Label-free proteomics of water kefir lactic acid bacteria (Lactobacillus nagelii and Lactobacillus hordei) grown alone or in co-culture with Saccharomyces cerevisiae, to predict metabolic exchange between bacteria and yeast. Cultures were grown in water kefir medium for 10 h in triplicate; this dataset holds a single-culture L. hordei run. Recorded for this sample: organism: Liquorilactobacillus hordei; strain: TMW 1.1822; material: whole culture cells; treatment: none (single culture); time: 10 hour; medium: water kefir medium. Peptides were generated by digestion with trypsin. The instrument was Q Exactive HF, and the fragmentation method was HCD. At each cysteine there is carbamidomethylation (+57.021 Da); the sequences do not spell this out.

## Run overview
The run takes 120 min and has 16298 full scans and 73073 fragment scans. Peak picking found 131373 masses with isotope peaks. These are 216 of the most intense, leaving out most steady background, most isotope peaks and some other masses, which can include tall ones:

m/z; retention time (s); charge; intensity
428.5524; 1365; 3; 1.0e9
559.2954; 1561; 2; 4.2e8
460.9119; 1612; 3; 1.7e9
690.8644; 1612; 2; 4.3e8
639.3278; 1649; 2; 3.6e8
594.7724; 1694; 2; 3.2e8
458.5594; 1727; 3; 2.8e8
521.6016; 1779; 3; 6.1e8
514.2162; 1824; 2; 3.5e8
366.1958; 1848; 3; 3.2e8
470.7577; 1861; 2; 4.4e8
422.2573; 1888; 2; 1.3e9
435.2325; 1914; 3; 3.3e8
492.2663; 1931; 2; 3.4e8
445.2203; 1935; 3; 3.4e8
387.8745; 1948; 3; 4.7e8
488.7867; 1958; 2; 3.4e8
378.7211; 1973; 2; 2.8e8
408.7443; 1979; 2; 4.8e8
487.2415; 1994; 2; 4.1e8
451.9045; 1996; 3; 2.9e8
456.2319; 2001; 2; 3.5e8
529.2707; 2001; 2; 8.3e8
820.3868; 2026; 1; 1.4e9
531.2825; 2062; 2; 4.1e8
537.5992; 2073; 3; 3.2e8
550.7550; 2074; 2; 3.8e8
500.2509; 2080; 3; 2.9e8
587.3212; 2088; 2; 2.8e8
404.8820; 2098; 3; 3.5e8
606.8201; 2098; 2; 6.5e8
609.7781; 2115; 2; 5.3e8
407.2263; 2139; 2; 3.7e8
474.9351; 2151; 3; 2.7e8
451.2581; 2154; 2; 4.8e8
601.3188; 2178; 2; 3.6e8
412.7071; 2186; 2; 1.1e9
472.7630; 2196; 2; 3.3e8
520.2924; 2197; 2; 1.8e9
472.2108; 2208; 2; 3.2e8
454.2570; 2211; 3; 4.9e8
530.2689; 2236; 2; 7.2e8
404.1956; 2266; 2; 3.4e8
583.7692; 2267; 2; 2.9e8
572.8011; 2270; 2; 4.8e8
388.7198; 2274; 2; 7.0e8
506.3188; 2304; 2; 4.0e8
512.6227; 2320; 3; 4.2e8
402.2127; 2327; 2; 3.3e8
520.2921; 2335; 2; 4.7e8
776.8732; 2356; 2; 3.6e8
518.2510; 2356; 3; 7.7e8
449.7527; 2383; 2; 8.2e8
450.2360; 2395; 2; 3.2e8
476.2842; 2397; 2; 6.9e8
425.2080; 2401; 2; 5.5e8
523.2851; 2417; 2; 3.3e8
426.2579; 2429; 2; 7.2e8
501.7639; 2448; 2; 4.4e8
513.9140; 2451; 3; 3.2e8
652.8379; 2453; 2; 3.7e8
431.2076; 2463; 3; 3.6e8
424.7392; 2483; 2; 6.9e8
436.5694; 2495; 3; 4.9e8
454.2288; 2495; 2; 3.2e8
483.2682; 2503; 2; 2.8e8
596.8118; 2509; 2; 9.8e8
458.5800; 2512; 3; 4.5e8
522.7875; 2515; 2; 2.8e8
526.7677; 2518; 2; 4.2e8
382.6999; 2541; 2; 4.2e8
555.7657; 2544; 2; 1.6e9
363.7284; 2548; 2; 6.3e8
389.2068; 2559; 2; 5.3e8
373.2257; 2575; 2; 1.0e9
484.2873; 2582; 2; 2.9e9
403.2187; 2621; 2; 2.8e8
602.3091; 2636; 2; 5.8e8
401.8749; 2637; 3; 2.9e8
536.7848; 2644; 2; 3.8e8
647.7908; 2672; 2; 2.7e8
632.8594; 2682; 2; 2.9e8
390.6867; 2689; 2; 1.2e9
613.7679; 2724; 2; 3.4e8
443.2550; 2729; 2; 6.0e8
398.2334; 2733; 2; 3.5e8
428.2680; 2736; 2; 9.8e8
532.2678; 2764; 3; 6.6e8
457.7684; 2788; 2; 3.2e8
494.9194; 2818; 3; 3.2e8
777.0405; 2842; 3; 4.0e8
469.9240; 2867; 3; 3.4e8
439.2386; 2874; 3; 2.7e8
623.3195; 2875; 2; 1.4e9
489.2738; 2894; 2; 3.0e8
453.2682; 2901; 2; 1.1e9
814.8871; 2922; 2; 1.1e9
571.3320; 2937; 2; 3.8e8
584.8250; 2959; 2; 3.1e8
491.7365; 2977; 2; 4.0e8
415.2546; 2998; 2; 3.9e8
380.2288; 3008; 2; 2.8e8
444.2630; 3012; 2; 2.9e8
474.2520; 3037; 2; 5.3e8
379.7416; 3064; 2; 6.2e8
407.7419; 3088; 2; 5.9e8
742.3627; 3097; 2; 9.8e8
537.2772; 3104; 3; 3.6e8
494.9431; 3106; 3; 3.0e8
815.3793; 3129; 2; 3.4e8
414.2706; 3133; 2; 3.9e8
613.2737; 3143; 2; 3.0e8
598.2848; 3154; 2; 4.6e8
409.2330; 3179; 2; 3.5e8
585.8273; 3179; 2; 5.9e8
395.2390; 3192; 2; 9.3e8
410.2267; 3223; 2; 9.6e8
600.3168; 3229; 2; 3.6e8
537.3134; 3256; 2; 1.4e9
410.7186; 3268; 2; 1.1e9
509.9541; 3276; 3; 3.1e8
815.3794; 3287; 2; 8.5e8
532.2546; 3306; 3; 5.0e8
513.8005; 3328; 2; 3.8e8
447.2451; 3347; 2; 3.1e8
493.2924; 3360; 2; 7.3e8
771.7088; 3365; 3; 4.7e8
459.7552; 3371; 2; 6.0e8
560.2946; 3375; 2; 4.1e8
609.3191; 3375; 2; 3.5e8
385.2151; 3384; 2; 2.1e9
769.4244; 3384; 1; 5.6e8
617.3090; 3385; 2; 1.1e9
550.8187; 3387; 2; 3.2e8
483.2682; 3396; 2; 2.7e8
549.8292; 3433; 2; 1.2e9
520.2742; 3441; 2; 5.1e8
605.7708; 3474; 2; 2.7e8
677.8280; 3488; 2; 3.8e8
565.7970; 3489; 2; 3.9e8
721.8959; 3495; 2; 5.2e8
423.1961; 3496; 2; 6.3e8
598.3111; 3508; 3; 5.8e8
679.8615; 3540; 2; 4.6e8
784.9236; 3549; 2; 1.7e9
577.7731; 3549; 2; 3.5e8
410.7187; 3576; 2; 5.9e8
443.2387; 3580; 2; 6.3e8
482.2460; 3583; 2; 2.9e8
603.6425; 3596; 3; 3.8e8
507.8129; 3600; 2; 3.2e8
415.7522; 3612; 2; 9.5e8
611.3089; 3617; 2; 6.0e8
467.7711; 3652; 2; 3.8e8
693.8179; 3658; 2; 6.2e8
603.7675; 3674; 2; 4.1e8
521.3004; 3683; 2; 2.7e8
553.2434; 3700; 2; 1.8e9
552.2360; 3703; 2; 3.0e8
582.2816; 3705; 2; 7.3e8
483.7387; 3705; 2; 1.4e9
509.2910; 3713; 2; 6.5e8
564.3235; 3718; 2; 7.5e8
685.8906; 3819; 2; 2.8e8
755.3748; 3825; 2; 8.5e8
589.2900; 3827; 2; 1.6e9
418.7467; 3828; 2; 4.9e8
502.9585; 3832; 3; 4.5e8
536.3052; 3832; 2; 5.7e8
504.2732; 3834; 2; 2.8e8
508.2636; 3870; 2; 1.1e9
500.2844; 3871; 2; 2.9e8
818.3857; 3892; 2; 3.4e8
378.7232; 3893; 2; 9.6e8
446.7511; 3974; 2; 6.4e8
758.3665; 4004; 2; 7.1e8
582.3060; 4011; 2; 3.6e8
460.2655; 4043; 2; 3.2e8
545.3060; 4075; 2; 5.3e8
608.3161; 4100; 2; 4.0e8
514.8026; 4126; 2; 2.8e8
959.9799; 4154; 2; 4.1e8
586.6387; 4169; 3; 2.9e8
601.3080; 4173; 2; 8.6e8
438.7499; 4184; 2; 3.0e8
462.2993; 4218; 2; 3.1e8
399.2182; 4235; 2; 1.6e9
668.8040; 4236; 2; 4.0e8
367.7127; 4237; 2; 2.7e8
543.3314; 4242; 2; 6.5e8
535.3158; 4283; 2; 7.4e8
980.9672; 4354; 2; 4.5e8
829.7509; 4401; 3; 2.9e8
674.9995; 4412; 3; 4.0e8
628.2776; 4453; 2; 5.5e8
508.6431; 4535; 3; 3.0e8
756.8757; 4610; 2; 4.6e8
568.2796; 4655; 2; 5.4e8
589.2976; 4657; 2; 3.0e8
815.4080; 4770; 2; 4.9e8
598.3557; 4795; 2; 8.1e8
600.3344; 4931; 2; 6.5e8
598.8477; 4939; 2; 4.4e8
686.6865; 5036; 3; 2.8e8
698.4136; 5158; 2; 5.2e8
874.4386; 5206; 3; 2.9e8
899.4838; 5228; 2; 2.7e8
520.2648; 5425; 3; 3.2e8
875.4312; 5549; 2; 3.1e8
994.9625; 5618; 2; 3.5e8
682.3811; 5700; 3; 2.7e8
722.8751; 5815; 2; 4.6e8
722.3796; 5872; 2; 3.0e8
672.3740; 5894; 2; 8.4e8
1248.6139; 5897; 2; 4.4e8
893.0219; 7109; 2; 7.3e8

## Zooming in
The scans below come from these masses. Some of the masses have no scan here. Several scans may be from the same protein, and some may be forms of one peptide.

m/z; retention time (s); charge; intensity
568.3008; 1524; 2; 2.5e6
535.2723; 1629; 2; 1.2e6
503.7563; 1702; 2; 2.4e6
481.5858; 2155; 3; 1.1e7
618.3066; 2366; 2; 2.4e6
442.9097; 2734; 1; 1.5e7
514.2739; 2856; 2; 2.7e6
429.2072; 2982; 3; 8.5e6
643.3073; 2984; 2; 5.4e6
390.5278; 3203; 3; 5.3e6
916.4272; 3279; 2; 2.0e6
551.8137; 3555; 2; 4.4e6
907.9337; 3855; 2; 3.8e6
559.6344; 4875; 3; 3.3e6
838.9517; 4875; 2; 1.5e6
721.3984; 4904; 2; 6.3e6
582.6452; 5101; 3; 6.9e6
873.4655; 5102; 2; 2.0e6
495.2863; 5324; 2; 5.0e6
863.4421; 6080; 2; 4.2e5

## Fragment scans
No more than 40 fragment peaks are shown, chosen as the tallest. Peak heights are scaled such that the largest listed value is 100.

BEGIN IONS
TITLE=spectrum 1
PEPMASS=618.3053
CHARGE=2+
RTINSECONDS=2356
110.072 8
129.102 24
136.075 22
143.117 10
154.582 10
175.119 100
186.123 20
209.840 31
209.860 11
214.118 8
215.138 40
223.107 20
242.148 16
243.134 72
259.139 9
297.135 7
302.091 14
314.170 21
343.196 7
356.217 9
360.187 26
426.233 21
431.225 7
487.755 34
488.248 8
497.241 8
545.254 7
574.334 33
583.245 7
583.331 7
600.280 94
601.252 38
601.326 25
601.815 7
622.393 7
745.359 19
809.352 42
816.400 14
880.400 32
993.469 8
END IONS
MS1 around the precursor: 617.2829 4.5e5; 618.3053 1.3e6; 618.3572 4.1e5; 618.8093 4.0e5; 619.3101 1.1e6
Possible sequences:
1. LELAGGQSTGM[+15.9949]R, good, 90%
From: Mannose-6-phosphate isomerase (BSQ49_07100, A0A3Q8CXP9, Liquorilactobacillus hordei)
Peak annotations:
175.12 → y1
243.13 → b2
809.35 → y8
215.14 → a2
880.40 → y9
314.17 → internal ELA
745.36 → y8-64
242.15 → internal LAG
356.22 → b3
497.24 → y10^2
993.47 → y10

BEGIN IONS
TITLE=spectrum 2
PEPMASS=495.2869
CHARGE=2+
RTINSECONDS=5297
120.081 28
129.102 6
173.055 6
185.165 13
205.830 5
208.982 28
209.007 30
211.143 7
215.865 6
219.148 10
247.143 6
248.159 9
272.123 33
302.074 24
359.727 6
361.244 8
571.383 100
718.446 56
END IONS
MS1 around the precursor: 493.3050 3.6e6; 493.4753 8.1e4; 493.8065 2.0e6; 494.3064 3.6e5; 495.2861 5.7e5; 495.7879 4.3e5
Possible sequences:
1. GDVFPLLTK, firm, 99%
From: Mannose-6-phosphate isomerase (BSQ49_07100, A0A3Q8CXP9, Liquorilactobacillus hordei)
Peak annotations:
571.38 → y5
718.45 → y6
272.12 → b3
120.08 → F immonium
219.15 → internal VF-28
248.16 → y2
361.24 → y3
211.14 → internal PL
359.73 → y6^2
173.06 → b2
129.10 → y1-18
247.14 → internal VF

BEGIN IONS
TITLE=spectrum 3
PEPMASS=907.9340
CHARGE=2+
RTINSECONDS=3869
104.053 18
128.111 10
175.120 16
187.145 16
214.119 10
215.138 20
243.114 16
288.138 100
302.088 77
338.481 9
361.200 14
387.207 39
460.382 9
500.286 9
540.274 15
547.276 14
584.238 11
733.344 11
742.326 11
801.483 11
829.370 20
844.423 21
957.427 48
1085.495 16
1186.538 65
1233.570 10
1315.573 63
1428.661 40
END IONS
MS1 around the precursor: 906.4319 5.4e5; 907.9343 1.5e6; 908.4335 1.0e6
Possible sequences:
1. GVMVLETQQSSDTTYR, firm, 99%
From: Mannose-6-phosphate isomerase (BSQ49_07100, A0A3Q8CXP9, Liquorilactobacillus hordei)
Peak annotations:
288.14 → b3
1186.54 → y10
1315.57 → y11
957.43 → y8
1428.66 → y12
387.21 → b4
829.37 → y7
104.05 → M immonium
175.12 → y1
1085.50 → y9
540.27 → y4
742.33 → y6
500.29 → b5

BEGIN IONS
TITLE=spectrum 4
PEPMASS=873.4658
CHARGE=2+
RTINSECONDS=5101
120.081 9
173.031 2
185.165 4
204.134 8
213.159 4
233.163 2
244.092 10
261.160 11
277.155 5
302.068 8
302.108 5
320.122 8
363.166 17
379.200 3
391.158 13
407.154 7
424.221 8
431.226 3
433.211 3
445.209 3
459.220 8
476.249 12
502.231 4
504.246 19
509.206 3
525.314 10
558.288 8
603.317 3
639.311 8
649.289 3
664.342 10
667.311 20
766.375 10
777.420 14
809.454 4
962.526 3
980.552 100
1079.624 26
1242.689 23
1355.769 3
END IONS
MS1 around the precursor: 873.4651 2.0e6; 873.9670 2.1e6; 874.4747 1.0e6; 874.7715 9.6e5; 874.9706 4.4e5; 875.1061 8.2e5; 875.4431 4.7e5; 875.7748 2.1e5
Possible sequences:
1. AGDFLYVPSGTIHAIGK, good, 90%
From: Mannose-6-phosphate isomerase (BSQ49_07100, A0A3Q8CXP9, Liquorilactobacillus hordei)
Peak annotations:
980.55 → y10
1079.62 → y11
1242.69 → y12
667.31 → b6
504.25 → b5
363.17 → a4
391.16 → b4
476.25 → a5
261.16 → internal FL
244.09 → b3
766.38 → b7
525.31 → y5
120.08 → F immonium
424.22 → internal FLY
639.31 → a6
320.12 → internal GDF
204.13 → y2
277.16 → internal LY
649.29 → b6-18
1355.77 → y13
433.21 → internal GDFL
233.16 → internal FL-28

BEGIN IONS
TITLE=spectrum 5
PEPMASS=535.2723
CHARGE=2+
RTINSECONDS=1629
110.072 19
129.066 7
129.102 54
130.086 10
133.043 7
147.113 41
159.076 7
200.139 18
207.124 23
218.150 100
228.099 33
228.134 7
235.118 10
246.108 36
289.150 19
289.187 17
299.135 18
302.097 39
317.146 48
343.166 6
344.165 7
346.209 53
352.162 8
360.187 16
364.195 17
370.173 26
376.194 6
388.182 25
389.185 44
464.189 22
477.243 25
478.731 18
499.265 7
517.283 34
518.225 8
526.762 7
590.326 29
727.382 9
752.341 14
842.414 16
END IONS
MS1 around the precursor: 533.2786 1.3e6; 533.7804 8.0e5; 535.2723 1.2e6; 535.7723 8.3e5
Possible sequences:
1. INDHLSTNR, firm, 99%
From: Mechanosensitive ion channel protein MscS (BSQ49_08340, A0A3S6QVF7, Liquorilactobacillus hordei)
Peak annotations:
590.33 → y5
477.24 → y4
110.07 → H immonium
200.14 → a2
478.73 → y8^2
364.20 → y6^2
842.41 → y7
727.38 → y6
228.13 → b2
526.76 → precursor-17^2
343.17 → b3

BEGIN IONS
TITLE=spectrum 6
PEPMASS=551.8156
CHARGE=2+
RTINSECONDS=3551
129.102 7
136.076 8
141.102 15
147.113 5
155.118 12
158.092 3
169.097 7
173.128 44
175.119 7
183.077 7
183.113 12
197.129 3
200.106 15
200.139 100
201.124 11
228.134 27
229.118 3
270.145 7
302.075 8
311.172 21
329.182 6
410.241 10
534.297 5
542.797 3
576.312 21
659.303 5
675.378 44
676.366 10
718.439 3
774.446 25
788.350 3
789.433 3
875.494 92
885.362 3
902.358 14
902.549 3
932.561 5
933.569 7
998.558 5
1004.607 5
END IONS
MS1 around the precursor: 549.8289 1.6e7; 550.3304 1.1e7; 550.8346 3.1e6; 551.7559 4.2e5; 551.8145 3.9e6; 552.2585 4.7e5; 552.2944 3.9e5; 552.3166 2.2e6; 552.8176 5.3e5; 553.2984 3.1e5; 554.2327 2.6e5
Possible sequences:
1. NITVVSNLSR, firm, 99%
From: Mechanosensitive ion channel protein MscS (BSQ49_08340, A0A3S6QVF7, Liquorilactobacillus hordei)
Peak annotations:
200.14 → a2
875.49 → y8
675.38 → y6
173.13 → internal TV-28
228.13 → b2
774.45 → y7
311.17 → b3-18
576.31 → y5
183.11 → internal TV-18
201.12 → internal TV
410.24 → b4-18
175.12 → y1
329.18 → b3
158.09 → y1-17

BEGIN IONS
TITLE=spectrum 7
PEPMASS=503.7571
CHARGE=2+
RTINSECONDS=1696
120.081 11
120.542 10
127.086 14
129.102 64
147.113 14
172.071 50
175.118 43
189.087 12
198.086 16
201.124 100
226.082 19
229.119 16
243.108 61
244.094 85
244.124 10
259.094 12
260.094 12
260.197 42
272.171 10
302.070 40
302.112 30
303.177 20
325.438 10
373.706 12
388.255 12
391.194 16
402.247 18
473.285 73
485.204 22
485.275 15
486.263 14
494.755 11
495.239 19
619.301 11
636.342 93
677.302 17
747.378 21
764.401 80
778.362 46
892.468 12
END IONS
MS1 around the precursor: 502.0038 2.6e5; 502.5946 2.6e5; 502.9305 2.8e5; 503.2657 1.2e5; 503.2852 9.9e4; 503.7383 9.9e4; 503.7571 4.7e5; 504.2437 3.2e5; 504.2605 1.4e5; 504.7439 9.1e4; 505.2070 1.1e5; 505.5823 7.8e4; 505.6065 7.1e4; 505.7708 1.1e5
Possible sequences:
1. NGAQYAVQR, firm, 99%
From: Mechanosensitive ion channel protein MscS (BSQ49_08340, A0A3S6QVF7, Liquorilactobacillus hordei)
Peak annotations:
636.34 → y5
764.40 → y6
473.29 → y4
243.11 → b3
172.07 → b2
175.12 → y1
747.38 → y6-17
303.18 → y2
226.08 → b3-17
495.24 → precursor-17^2
402.25 → y3
892.47 → y8
494.76 → precursor-18^2

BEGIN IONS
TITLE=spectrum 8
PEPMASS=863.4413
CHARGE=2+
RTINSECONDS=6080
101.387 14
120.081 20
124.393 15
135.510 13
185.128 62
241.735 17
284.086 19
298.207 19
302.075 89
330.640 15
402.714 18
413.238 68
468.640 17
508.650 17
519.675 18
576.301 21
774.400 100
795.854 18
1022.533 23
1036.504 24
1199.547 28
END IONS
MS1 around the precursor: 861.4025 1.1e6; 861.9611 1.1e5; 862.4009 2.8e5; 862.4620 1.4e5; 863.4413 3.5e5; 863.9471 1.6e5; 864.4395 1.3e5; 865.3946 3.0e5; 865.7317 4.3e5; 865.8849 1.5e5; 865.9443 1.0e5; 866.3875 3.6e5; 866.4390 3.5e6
Possible sequences:
1. ALIDIYFDPSSDIQK picked at isotope +1, good, 90%
From: Mechanosensitive ion channel protein MscS (BSQ49_08340, A0A3S6QVF7, Liquorilactobacillus hordei)
Peak annotations:
774.40 → y7
413.24 → b4
185.13 → b2
1199.55 → y10
1036.50 → y9
120.08 → F immonium
298.21 → b3

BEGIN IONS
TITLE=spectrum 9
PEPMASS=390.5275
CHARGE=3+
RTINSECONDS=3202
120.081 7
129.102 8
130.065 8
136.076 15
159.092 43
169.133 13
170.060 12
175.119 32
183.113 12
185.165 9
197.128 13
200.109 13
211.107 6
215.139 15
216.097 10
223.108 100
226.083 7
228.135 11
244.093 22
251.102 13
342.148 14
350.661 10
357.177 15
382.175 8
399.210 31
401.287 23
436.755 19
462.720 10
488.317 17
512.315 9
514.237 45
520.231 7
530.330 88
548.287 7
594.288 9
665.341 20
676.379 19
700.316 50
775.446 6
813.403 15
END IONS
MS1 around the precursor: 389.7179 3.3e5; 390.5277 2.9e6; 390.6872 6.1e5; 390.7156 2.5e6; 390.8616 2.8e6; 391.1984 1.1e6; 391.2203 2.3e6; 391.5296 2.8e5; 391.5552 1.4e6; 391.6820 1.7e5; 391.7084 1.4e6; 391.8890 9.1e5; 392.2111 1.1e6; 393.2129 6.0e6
Possible sequences:
1. LNELWDSHR, firm, 99%
From: Mannose-6-phosphate isomerase (BSQ49_07100, A0A3Q8CXP9, Liquorilactobacillus hordei)
Peak annotations:
700.32 → y5
514.24 → y4
159.09 → W immonium
175.12 → y1
399.21 → y3
357.18 → b3
813.40 → y6
342.15 → y5-17^2
200.11 → y3^2
228.14 → b2
462.72 → y7-18^2
350.66 → y5^2
520.23 → y8-17^2
211.11 → b2-17

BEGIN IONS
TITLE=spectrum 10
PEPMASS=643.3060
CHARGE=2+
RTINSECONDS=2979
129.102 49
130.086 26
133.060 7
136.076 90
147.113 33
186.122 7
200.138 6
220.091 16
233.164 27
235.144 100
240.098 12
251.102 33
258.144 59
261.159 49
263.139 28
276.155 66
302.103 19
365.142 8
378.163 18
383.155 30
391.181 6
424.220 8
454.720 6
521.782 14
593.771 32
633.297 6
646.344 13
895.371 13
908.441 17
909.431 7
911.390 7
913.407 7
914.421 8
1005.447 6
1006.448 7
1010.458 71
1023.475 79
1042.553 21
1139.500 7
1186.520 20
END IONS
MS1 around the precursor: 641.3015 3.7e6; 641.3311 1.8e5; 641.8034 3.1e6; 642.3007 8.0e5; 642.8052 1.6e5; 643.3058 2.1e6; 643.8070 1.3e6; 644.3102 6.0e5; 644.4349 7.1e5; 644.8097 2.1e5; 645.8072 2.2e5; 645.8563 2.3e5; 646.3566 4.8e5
Possible sequences:
1. VYDFDRVDEK, firm, 99%
From: Mannose-6-phosphate isomerase (BSQ49_07100, A0A3Q8CXP9, Liquorilactobacillus hordei)
Peak annotations:
235.14 → a2
136.08 → Y immonium
1023.48 → y8
1010.46 → b8
276.16 → y2
258.14 → y2-18
129.10 → y1-18
147.11 → y1
593.77 → y9^2
263.14 → b2
130.09 → y1-17
1186.52 → y9
378.16 → b3
908.44 → y7
646.34 → y5
1139.50 → b9
1006.45 → y8-17
454.72 → y7^2
391.18 → y3

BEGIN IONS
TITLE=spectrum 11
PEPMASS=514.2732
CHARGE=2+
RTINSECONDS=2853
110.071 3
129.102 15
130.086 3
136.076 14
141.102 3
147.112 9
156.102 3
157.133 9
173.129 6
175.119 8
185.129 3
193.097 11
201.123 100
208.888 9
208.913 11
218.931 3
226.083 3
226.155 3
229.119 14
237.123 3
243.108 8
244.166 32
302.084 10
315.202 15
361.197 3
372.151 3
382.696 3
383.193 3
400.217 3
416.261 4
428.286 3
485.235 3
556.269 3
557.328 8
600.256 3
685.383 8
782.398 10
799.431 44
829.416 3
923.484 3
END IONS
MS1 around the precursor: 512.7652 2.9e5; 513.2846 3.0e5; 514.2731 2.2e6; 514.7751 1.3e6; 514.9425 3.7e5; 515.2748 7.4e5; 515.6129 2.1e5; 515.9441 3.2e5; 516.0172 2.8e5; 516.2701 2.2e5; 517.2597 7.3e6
Possible sequences:
1. DINQELAPK, firm, 99%
From: Mechanosensitive ion channel protein MscS (BSQ49_08340, A0A3S6QVF7, Liquorilactobacillus hordei)
Peak annotations:
201.12 → a2
799.43 → y7
244.17 → y2
315.20 → y3
129.10 → y1-18
229.12 → b2
782.40 → y7-17
147.11 → y1
157.13 → internal LA-28
243.11 → internal NQ
685.38 → y6
557.33 → y5
372.15 → internal NQE
428.29 → y4
485.24 → internal INQE
226.16 → y2-18
400.22 → y7^2
130.09 → y1-17
185.13 → internal LA
600.26 → b5

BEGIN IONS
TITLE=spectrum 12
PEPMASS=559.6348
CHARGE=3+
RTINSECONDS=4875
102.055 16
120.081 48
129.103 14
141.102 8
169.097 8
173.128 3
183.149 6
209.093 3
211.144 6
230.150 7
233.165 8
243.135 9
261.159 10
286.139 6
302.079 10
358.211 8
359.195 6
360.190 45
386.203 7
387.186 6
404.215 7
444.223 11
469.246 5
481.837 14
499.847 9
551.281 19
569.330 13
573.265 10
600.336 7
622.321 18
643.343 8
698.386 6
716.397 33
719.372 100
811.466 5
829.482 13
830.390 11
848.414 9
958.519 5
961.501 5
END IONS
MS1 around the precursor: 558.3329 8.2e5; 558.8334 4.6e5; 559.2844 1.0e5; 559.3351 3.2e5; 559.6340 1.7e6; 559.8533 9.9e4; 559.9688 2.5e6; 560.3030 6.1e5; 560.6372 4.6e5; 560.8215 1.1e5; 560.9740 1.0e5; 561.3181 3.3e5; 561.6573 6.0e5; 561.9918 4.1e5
Possible sequences:
1. TKEPLFLEPAFQEK, firm, 99%
From: Mannose-6-phosphate isomerase (BSQ49_07100, A0A3Q8CXP9, Liquorilactobacillus hordei)
Peak annotations:
719.37 → y6
120.08 → F immonium
360.19 → y6^2
716.40 → b6
551.28 → y4
622.32 → y5
102.06 → E immonium
129.10 → y1-18
829.48 → b7
569.33 → b5
444.22 → internal PAFQ
261.16 → internal LF
573.27 → internal PAFQE
848.41 → y7
243.14 → internal LE
169.10 → internal PA
358.21 → internal PLF
141.10 → internal PA-28
233.17 → internal LF-28
230.15 → b2
600.34 → internal PLFLE
386.20 → y3-18
404.22 → y3
387.19 → y3-17
698.39 → b6-18
359.20 → b3
211.14 → internal PL
183.15 → internal PL-28
958.52 → b8
961.50 → y8
811.47 → b7-18

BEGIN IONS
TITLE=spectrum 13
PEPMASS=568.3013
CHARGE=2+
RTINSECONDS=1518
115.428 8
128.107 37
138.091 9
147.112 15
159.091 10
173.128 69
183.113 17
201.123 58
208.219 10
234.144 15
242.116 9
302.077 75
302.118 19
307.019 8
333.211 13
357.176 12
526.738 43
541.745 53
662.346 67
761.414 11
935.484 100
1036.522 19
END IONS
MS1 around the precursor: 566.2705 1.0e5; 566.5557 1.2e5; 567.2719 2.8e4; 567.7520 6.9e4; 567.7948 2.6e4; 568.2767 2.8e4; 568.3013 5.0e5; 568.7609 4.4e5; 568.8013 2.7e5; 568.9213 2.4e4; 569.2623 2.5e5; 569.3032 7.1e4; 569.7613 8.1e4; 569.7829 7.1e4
Possible sequences:
1. VTSSVSNQVSK, firm, 99%
From: Mechanosensitive ion channel protein MscS (BSQ49_08340, A0A3S6QVF7, Liquorilactobacillus hordei)
Peak annotations:
935.48 → y9
173.13 → a2
662.35 → y6
201.12 → b2
1036.52 → y10
183.11 → b2-18
234.14 → y2
147.11 → y1
333.21 → y3
357.18 → b4-18
761.41 → y7

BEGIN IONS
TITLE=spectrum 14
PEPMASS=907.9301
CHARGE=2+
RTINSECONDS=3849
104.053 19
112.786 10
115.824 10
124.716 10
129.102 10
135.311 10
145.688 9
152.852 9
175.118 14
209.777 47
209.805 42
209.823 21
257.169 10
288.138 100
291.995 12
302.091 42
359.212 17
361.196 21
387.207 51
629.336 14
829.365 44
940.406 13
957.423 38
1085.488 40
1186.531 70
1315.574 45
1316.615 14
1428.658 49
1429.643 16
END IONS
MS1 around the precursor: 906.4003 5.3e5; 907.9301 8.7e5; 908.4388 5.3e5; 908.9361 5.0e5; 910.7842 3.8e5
The same precursor as scan 3 and at about the same time. Recurring here: that scan's b4, y1, y7, y8, y9, y10, y11 and y12.
Possible sequences:
1. GVMVLETQQSSDTTYR, firm, 99%
From: Mannose-6-phosphate isomerase (BSQ49_07100, A0A3Q8CXP9, Liquorilactobacillus hordei)
Peak annotations:
288.14 → b3
1186.53 → y10
387.21 → b4
1428.66 → y12
1315.57 → y11
829.37 → y7
1085.49 → y9
957.42 → y8
104.05 → M immonium
359.21 → a4
629.34 → b6
175.12 → y1
940.41 → y8-17
129.10 → a2

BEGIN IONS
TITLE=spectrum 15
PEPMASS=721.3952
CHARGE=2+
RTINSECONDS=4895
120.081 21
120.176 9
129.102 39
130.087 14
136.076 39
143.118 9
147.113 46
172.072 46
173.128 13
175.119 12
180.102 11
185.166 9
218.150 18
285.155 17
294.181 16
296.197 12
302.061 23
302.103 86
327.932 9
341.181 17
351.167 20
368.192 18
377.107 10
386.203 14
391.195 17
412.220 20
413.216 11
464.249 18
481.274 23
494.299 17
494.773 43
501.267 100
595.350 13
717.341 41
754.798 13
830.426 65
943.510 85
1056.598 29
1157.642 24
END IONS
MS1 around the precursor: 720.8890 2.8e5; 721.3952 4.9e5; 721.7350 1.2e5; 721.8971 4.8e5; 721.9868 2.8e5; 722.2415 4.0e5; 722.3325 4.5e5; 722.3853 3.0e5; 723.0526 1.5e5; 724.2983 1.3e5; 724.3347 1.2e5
Possible sequences:
1. GNLTLIISEPGEKA, firm, 99%
From: Mannose-6-phosphate isomerase (BSQ49_07100, A0A3Q8CXP9, Liquorilactobacillus hordei)
Peak annotations:
501.27 → y5
943.51 → y9
830.43 → y8
172.07 → b2
717.34 → y7
1056.60 → y10
1157.64 → y11
481.27 → b5-18
412.22 → internal PGEK
368.19 → b4-18
218.15 → y2
285.16 → b3
386.20 → b4
595.35 → b6-17

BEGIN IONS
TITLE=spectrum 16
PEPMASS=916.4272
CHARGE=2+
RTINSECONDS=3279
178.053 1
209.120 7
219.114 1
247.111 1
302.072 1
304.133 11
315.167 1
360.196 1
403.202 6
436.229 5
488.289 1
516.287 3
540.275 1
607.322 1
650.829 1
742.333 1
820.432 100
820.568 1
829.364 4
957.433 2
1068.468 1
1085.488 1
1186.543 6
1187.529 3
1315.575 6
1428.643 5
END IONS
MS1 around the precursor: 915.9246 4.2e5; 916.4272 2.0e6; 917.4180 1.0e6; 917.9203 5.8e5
Possible sequences:
1. GVM[+15.9949]VLETQQSSDTTYR picked at isotope +1, firm, 99%
From: Mannose-6-phosphate isomerase (BSQ49_07100, A0A3Q8CXP9, Liquorilactobacillus hordei)
Peak annotations:
304.13 → b3
403.20 → b4
1315.58 → y11
1186.54 → y10
1428.64 → y12
829.36 → y7
516.29 → b5
957.43 → y8
1085.49 → y9
488.29 → a5
540.28 → y4
742.33 → y6
360.20 → internal M[+15.9949]VL
1068.47 → y9-17

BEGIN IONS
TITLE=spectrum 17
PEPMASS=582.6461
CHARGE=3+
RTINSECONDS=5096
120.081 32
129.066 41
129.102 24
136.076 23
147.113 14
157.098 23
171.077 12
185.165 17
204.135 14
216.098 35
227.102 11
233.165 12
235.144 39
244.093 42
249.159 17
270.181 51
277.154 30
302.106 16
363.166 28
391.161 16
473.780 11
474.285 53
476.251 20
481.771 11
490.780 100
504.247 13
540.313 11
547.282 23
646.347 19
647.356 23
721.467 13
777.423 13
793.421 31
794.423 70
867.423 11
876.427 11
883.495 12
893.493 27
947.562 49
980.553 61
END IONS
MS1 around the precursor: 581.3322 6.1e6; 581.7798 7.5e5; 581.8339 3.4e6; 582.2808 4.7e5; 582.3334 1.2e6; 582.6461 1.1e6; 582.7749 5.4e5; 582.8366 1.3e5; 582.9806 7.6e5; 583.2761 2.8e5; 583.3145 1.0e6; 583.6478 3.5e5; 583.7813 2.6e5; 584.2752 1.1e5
Same neutral mass as scan 4, in a different charge state and at about the same time. Recurring here: that scan's b3, b4, b5, y2 and y10.
Possible sequences:
1. AGDFLYVPSGTIHAIGK, firm, 99%
From: Mannose-6-phosphate isomerase (BSQ49_07100, A0A3Q8CXP9, Liquorilactobacillus hordei)
Peak annotations:
490.78 → y10^2
980.55 → y10
244.09 → b3
129.07 → b2
216.10 → a3
120.08 → F immonium
363.17 → a4
129.10 → y1-18
136.08 → Y immonium
476.25 → a5
391.16 → b4
204.14 → y2
147.11 → y1
504.25 → b5
883.50 → y9
540.31 → y11^2
481.77 → y10-18^2

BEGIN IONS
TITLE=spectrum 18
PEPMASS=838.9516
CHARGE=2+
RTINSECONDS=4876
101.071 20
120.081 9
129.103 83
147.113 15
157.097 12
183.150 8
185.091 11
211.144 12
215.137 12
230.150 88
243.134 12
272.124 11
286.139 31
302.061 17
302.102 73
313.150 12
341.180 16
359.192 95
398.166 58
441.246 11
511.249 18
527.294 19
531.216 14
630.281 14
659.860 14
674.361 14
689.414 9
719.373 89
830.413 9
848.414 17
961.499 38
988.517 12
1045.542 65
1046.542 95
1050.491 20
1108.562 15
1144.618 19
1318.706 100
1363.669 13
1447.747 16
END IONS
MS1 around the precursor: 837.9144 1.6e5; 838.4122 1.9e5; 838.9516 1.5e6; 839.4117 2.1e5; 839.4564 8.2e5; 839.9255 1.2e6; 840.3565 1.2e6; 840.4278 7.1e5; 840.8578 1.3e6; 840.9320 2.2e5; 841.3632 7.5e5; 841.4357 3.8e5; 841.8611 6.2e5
Same neutral mass as scan 12, in a different charge state and at about the same time. Recurring here: scan 12's b2, b3, y6, y7 and y8.
Possible sequences:
1. TKEPLFLEPAFQEK, firm, 99%
From: Mannose-6-phosphate isomerase (BSQ49_07100, A0A3Q8CXP9, Liquorilactobacillus hordei)
Peak annotations:
1318.71 → y11
359.19 → b3
719.37 → y6
230.15 → b2
129.10 → y1-18
961.50 → y8
101.07 → Q immonium
848.41 → y7
1447.75 → y12
341.18 → b3-18
147.11 → y1
1108.56 → y9
659.86 → y11^2
243.13 → internal LE
215.14 → internal LE-28
211.14 → internal PL
120.08 → F immonium
830.41 → y7-18
183.15 → internal PL-28

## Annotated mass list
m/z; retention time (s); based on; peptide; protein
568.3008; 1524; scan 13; VTSSVSNQVSK; Mechanosensitive ion channel protein MscS (A0A3S6QVF7)
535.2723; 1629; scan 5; INDHLSTNR; Mechanosensitive ion channel protein MscS (A0A3S6QVF7)
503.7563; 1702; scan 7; NGAQYAVQR; Mechanosensitive ion channel protein MscS (A0A3S6QVF7)
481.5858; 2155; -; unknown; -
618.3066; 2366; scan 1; LELAGGQSTGM[+15.9949]R; Mannose-6-phosphate isomerase (A0A3Q8CXP9)
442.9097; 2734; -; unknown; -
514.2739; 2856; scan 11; DINQELAPK; Mechanosensitive ion channel protein MscS (A0A3S6QVF7)
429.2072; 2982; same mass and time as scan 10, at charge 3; VYDFDRVDEK; Mannose-6-phosphate isomerase (A0A3Q8CXP9)
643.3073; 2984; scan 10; VYDFDRVDEK; Mannose-6-phosphate isomerase (A0A3Q8CXP9)
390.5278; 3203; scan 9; LNELWDSHR; Mannose-6-phosphate isomerase (A0A3Q8CXP9)
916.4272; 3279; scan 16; GVM[+15.9949]VLETQQSSDTTYR picked at isotope +1; Mannose-6-phosphate isomerase (A0A3Q8CXP9)
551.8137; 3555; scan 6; NITVVSNLSR; Mechanosensitive ion channel protein MscS (A0A3S6QVF7)
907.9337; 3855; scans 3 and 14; GVMVLETQQSSDTTYR; Mannose-6-phosphate isomerase (A0A3Q8CXP9)
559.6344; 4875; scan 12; TKEPLFLEPAFQEK; Mannose-6-phosphate isomerase (A0A3Q8CXP9)
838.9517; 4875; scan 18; TKEPLFLEPAFQEK; Mannose-6-phosphate isomerase (A0A3Q8CXP9)
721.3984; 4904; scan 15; GNLTLIISEPGEKA; Mannose-6-phosphate isomerase (A0A3Q8CXP9)
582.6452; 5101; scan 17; AGDFLYVPSGTIHAIGK; Mannose-6-phosphate isomerase (A0A3Q8CXP9)
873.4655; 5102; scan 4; AGDFLYVPSGTIHAIGK; Mannose-6-phosphate isomerase (A0A3Q8CXP9)
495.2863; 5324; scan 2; GDVFPLLTK; Mannose-6-phosphate isomerase (A0A3Q8CXP9)
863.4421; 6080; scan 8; ALIDIYFDPSSDIQK picked at isotope +1; Mechanosensitive ion channel protein MscS (A0A3S6QVF7)

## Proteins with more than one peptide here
- Scans 1, 2, 3, 4, 9, 10, 12, 14, 15, 16, 17 and 18: 8 peptides of Mannose-6-phosphate isomerase (BSQ49_07100, A0A3Q8CXP9, Liquorilactobacillus hordei). These scans cover residues 2-15, 61-69, 77-85, 160-202, 253-264 and 309-322 of its 322 residues.
- Scans 5, 6, 7, 8, 11 and 13: 6 peptides of Mechanosensitive ion channel protein MscS (BSQ49_08340, A0A3S6QVF7, Liquorilactobacillus hordei). These scans cover residues 12-22, 77-85, 193-202, 207-221, 228-236 and 267-275 of its 304 residues.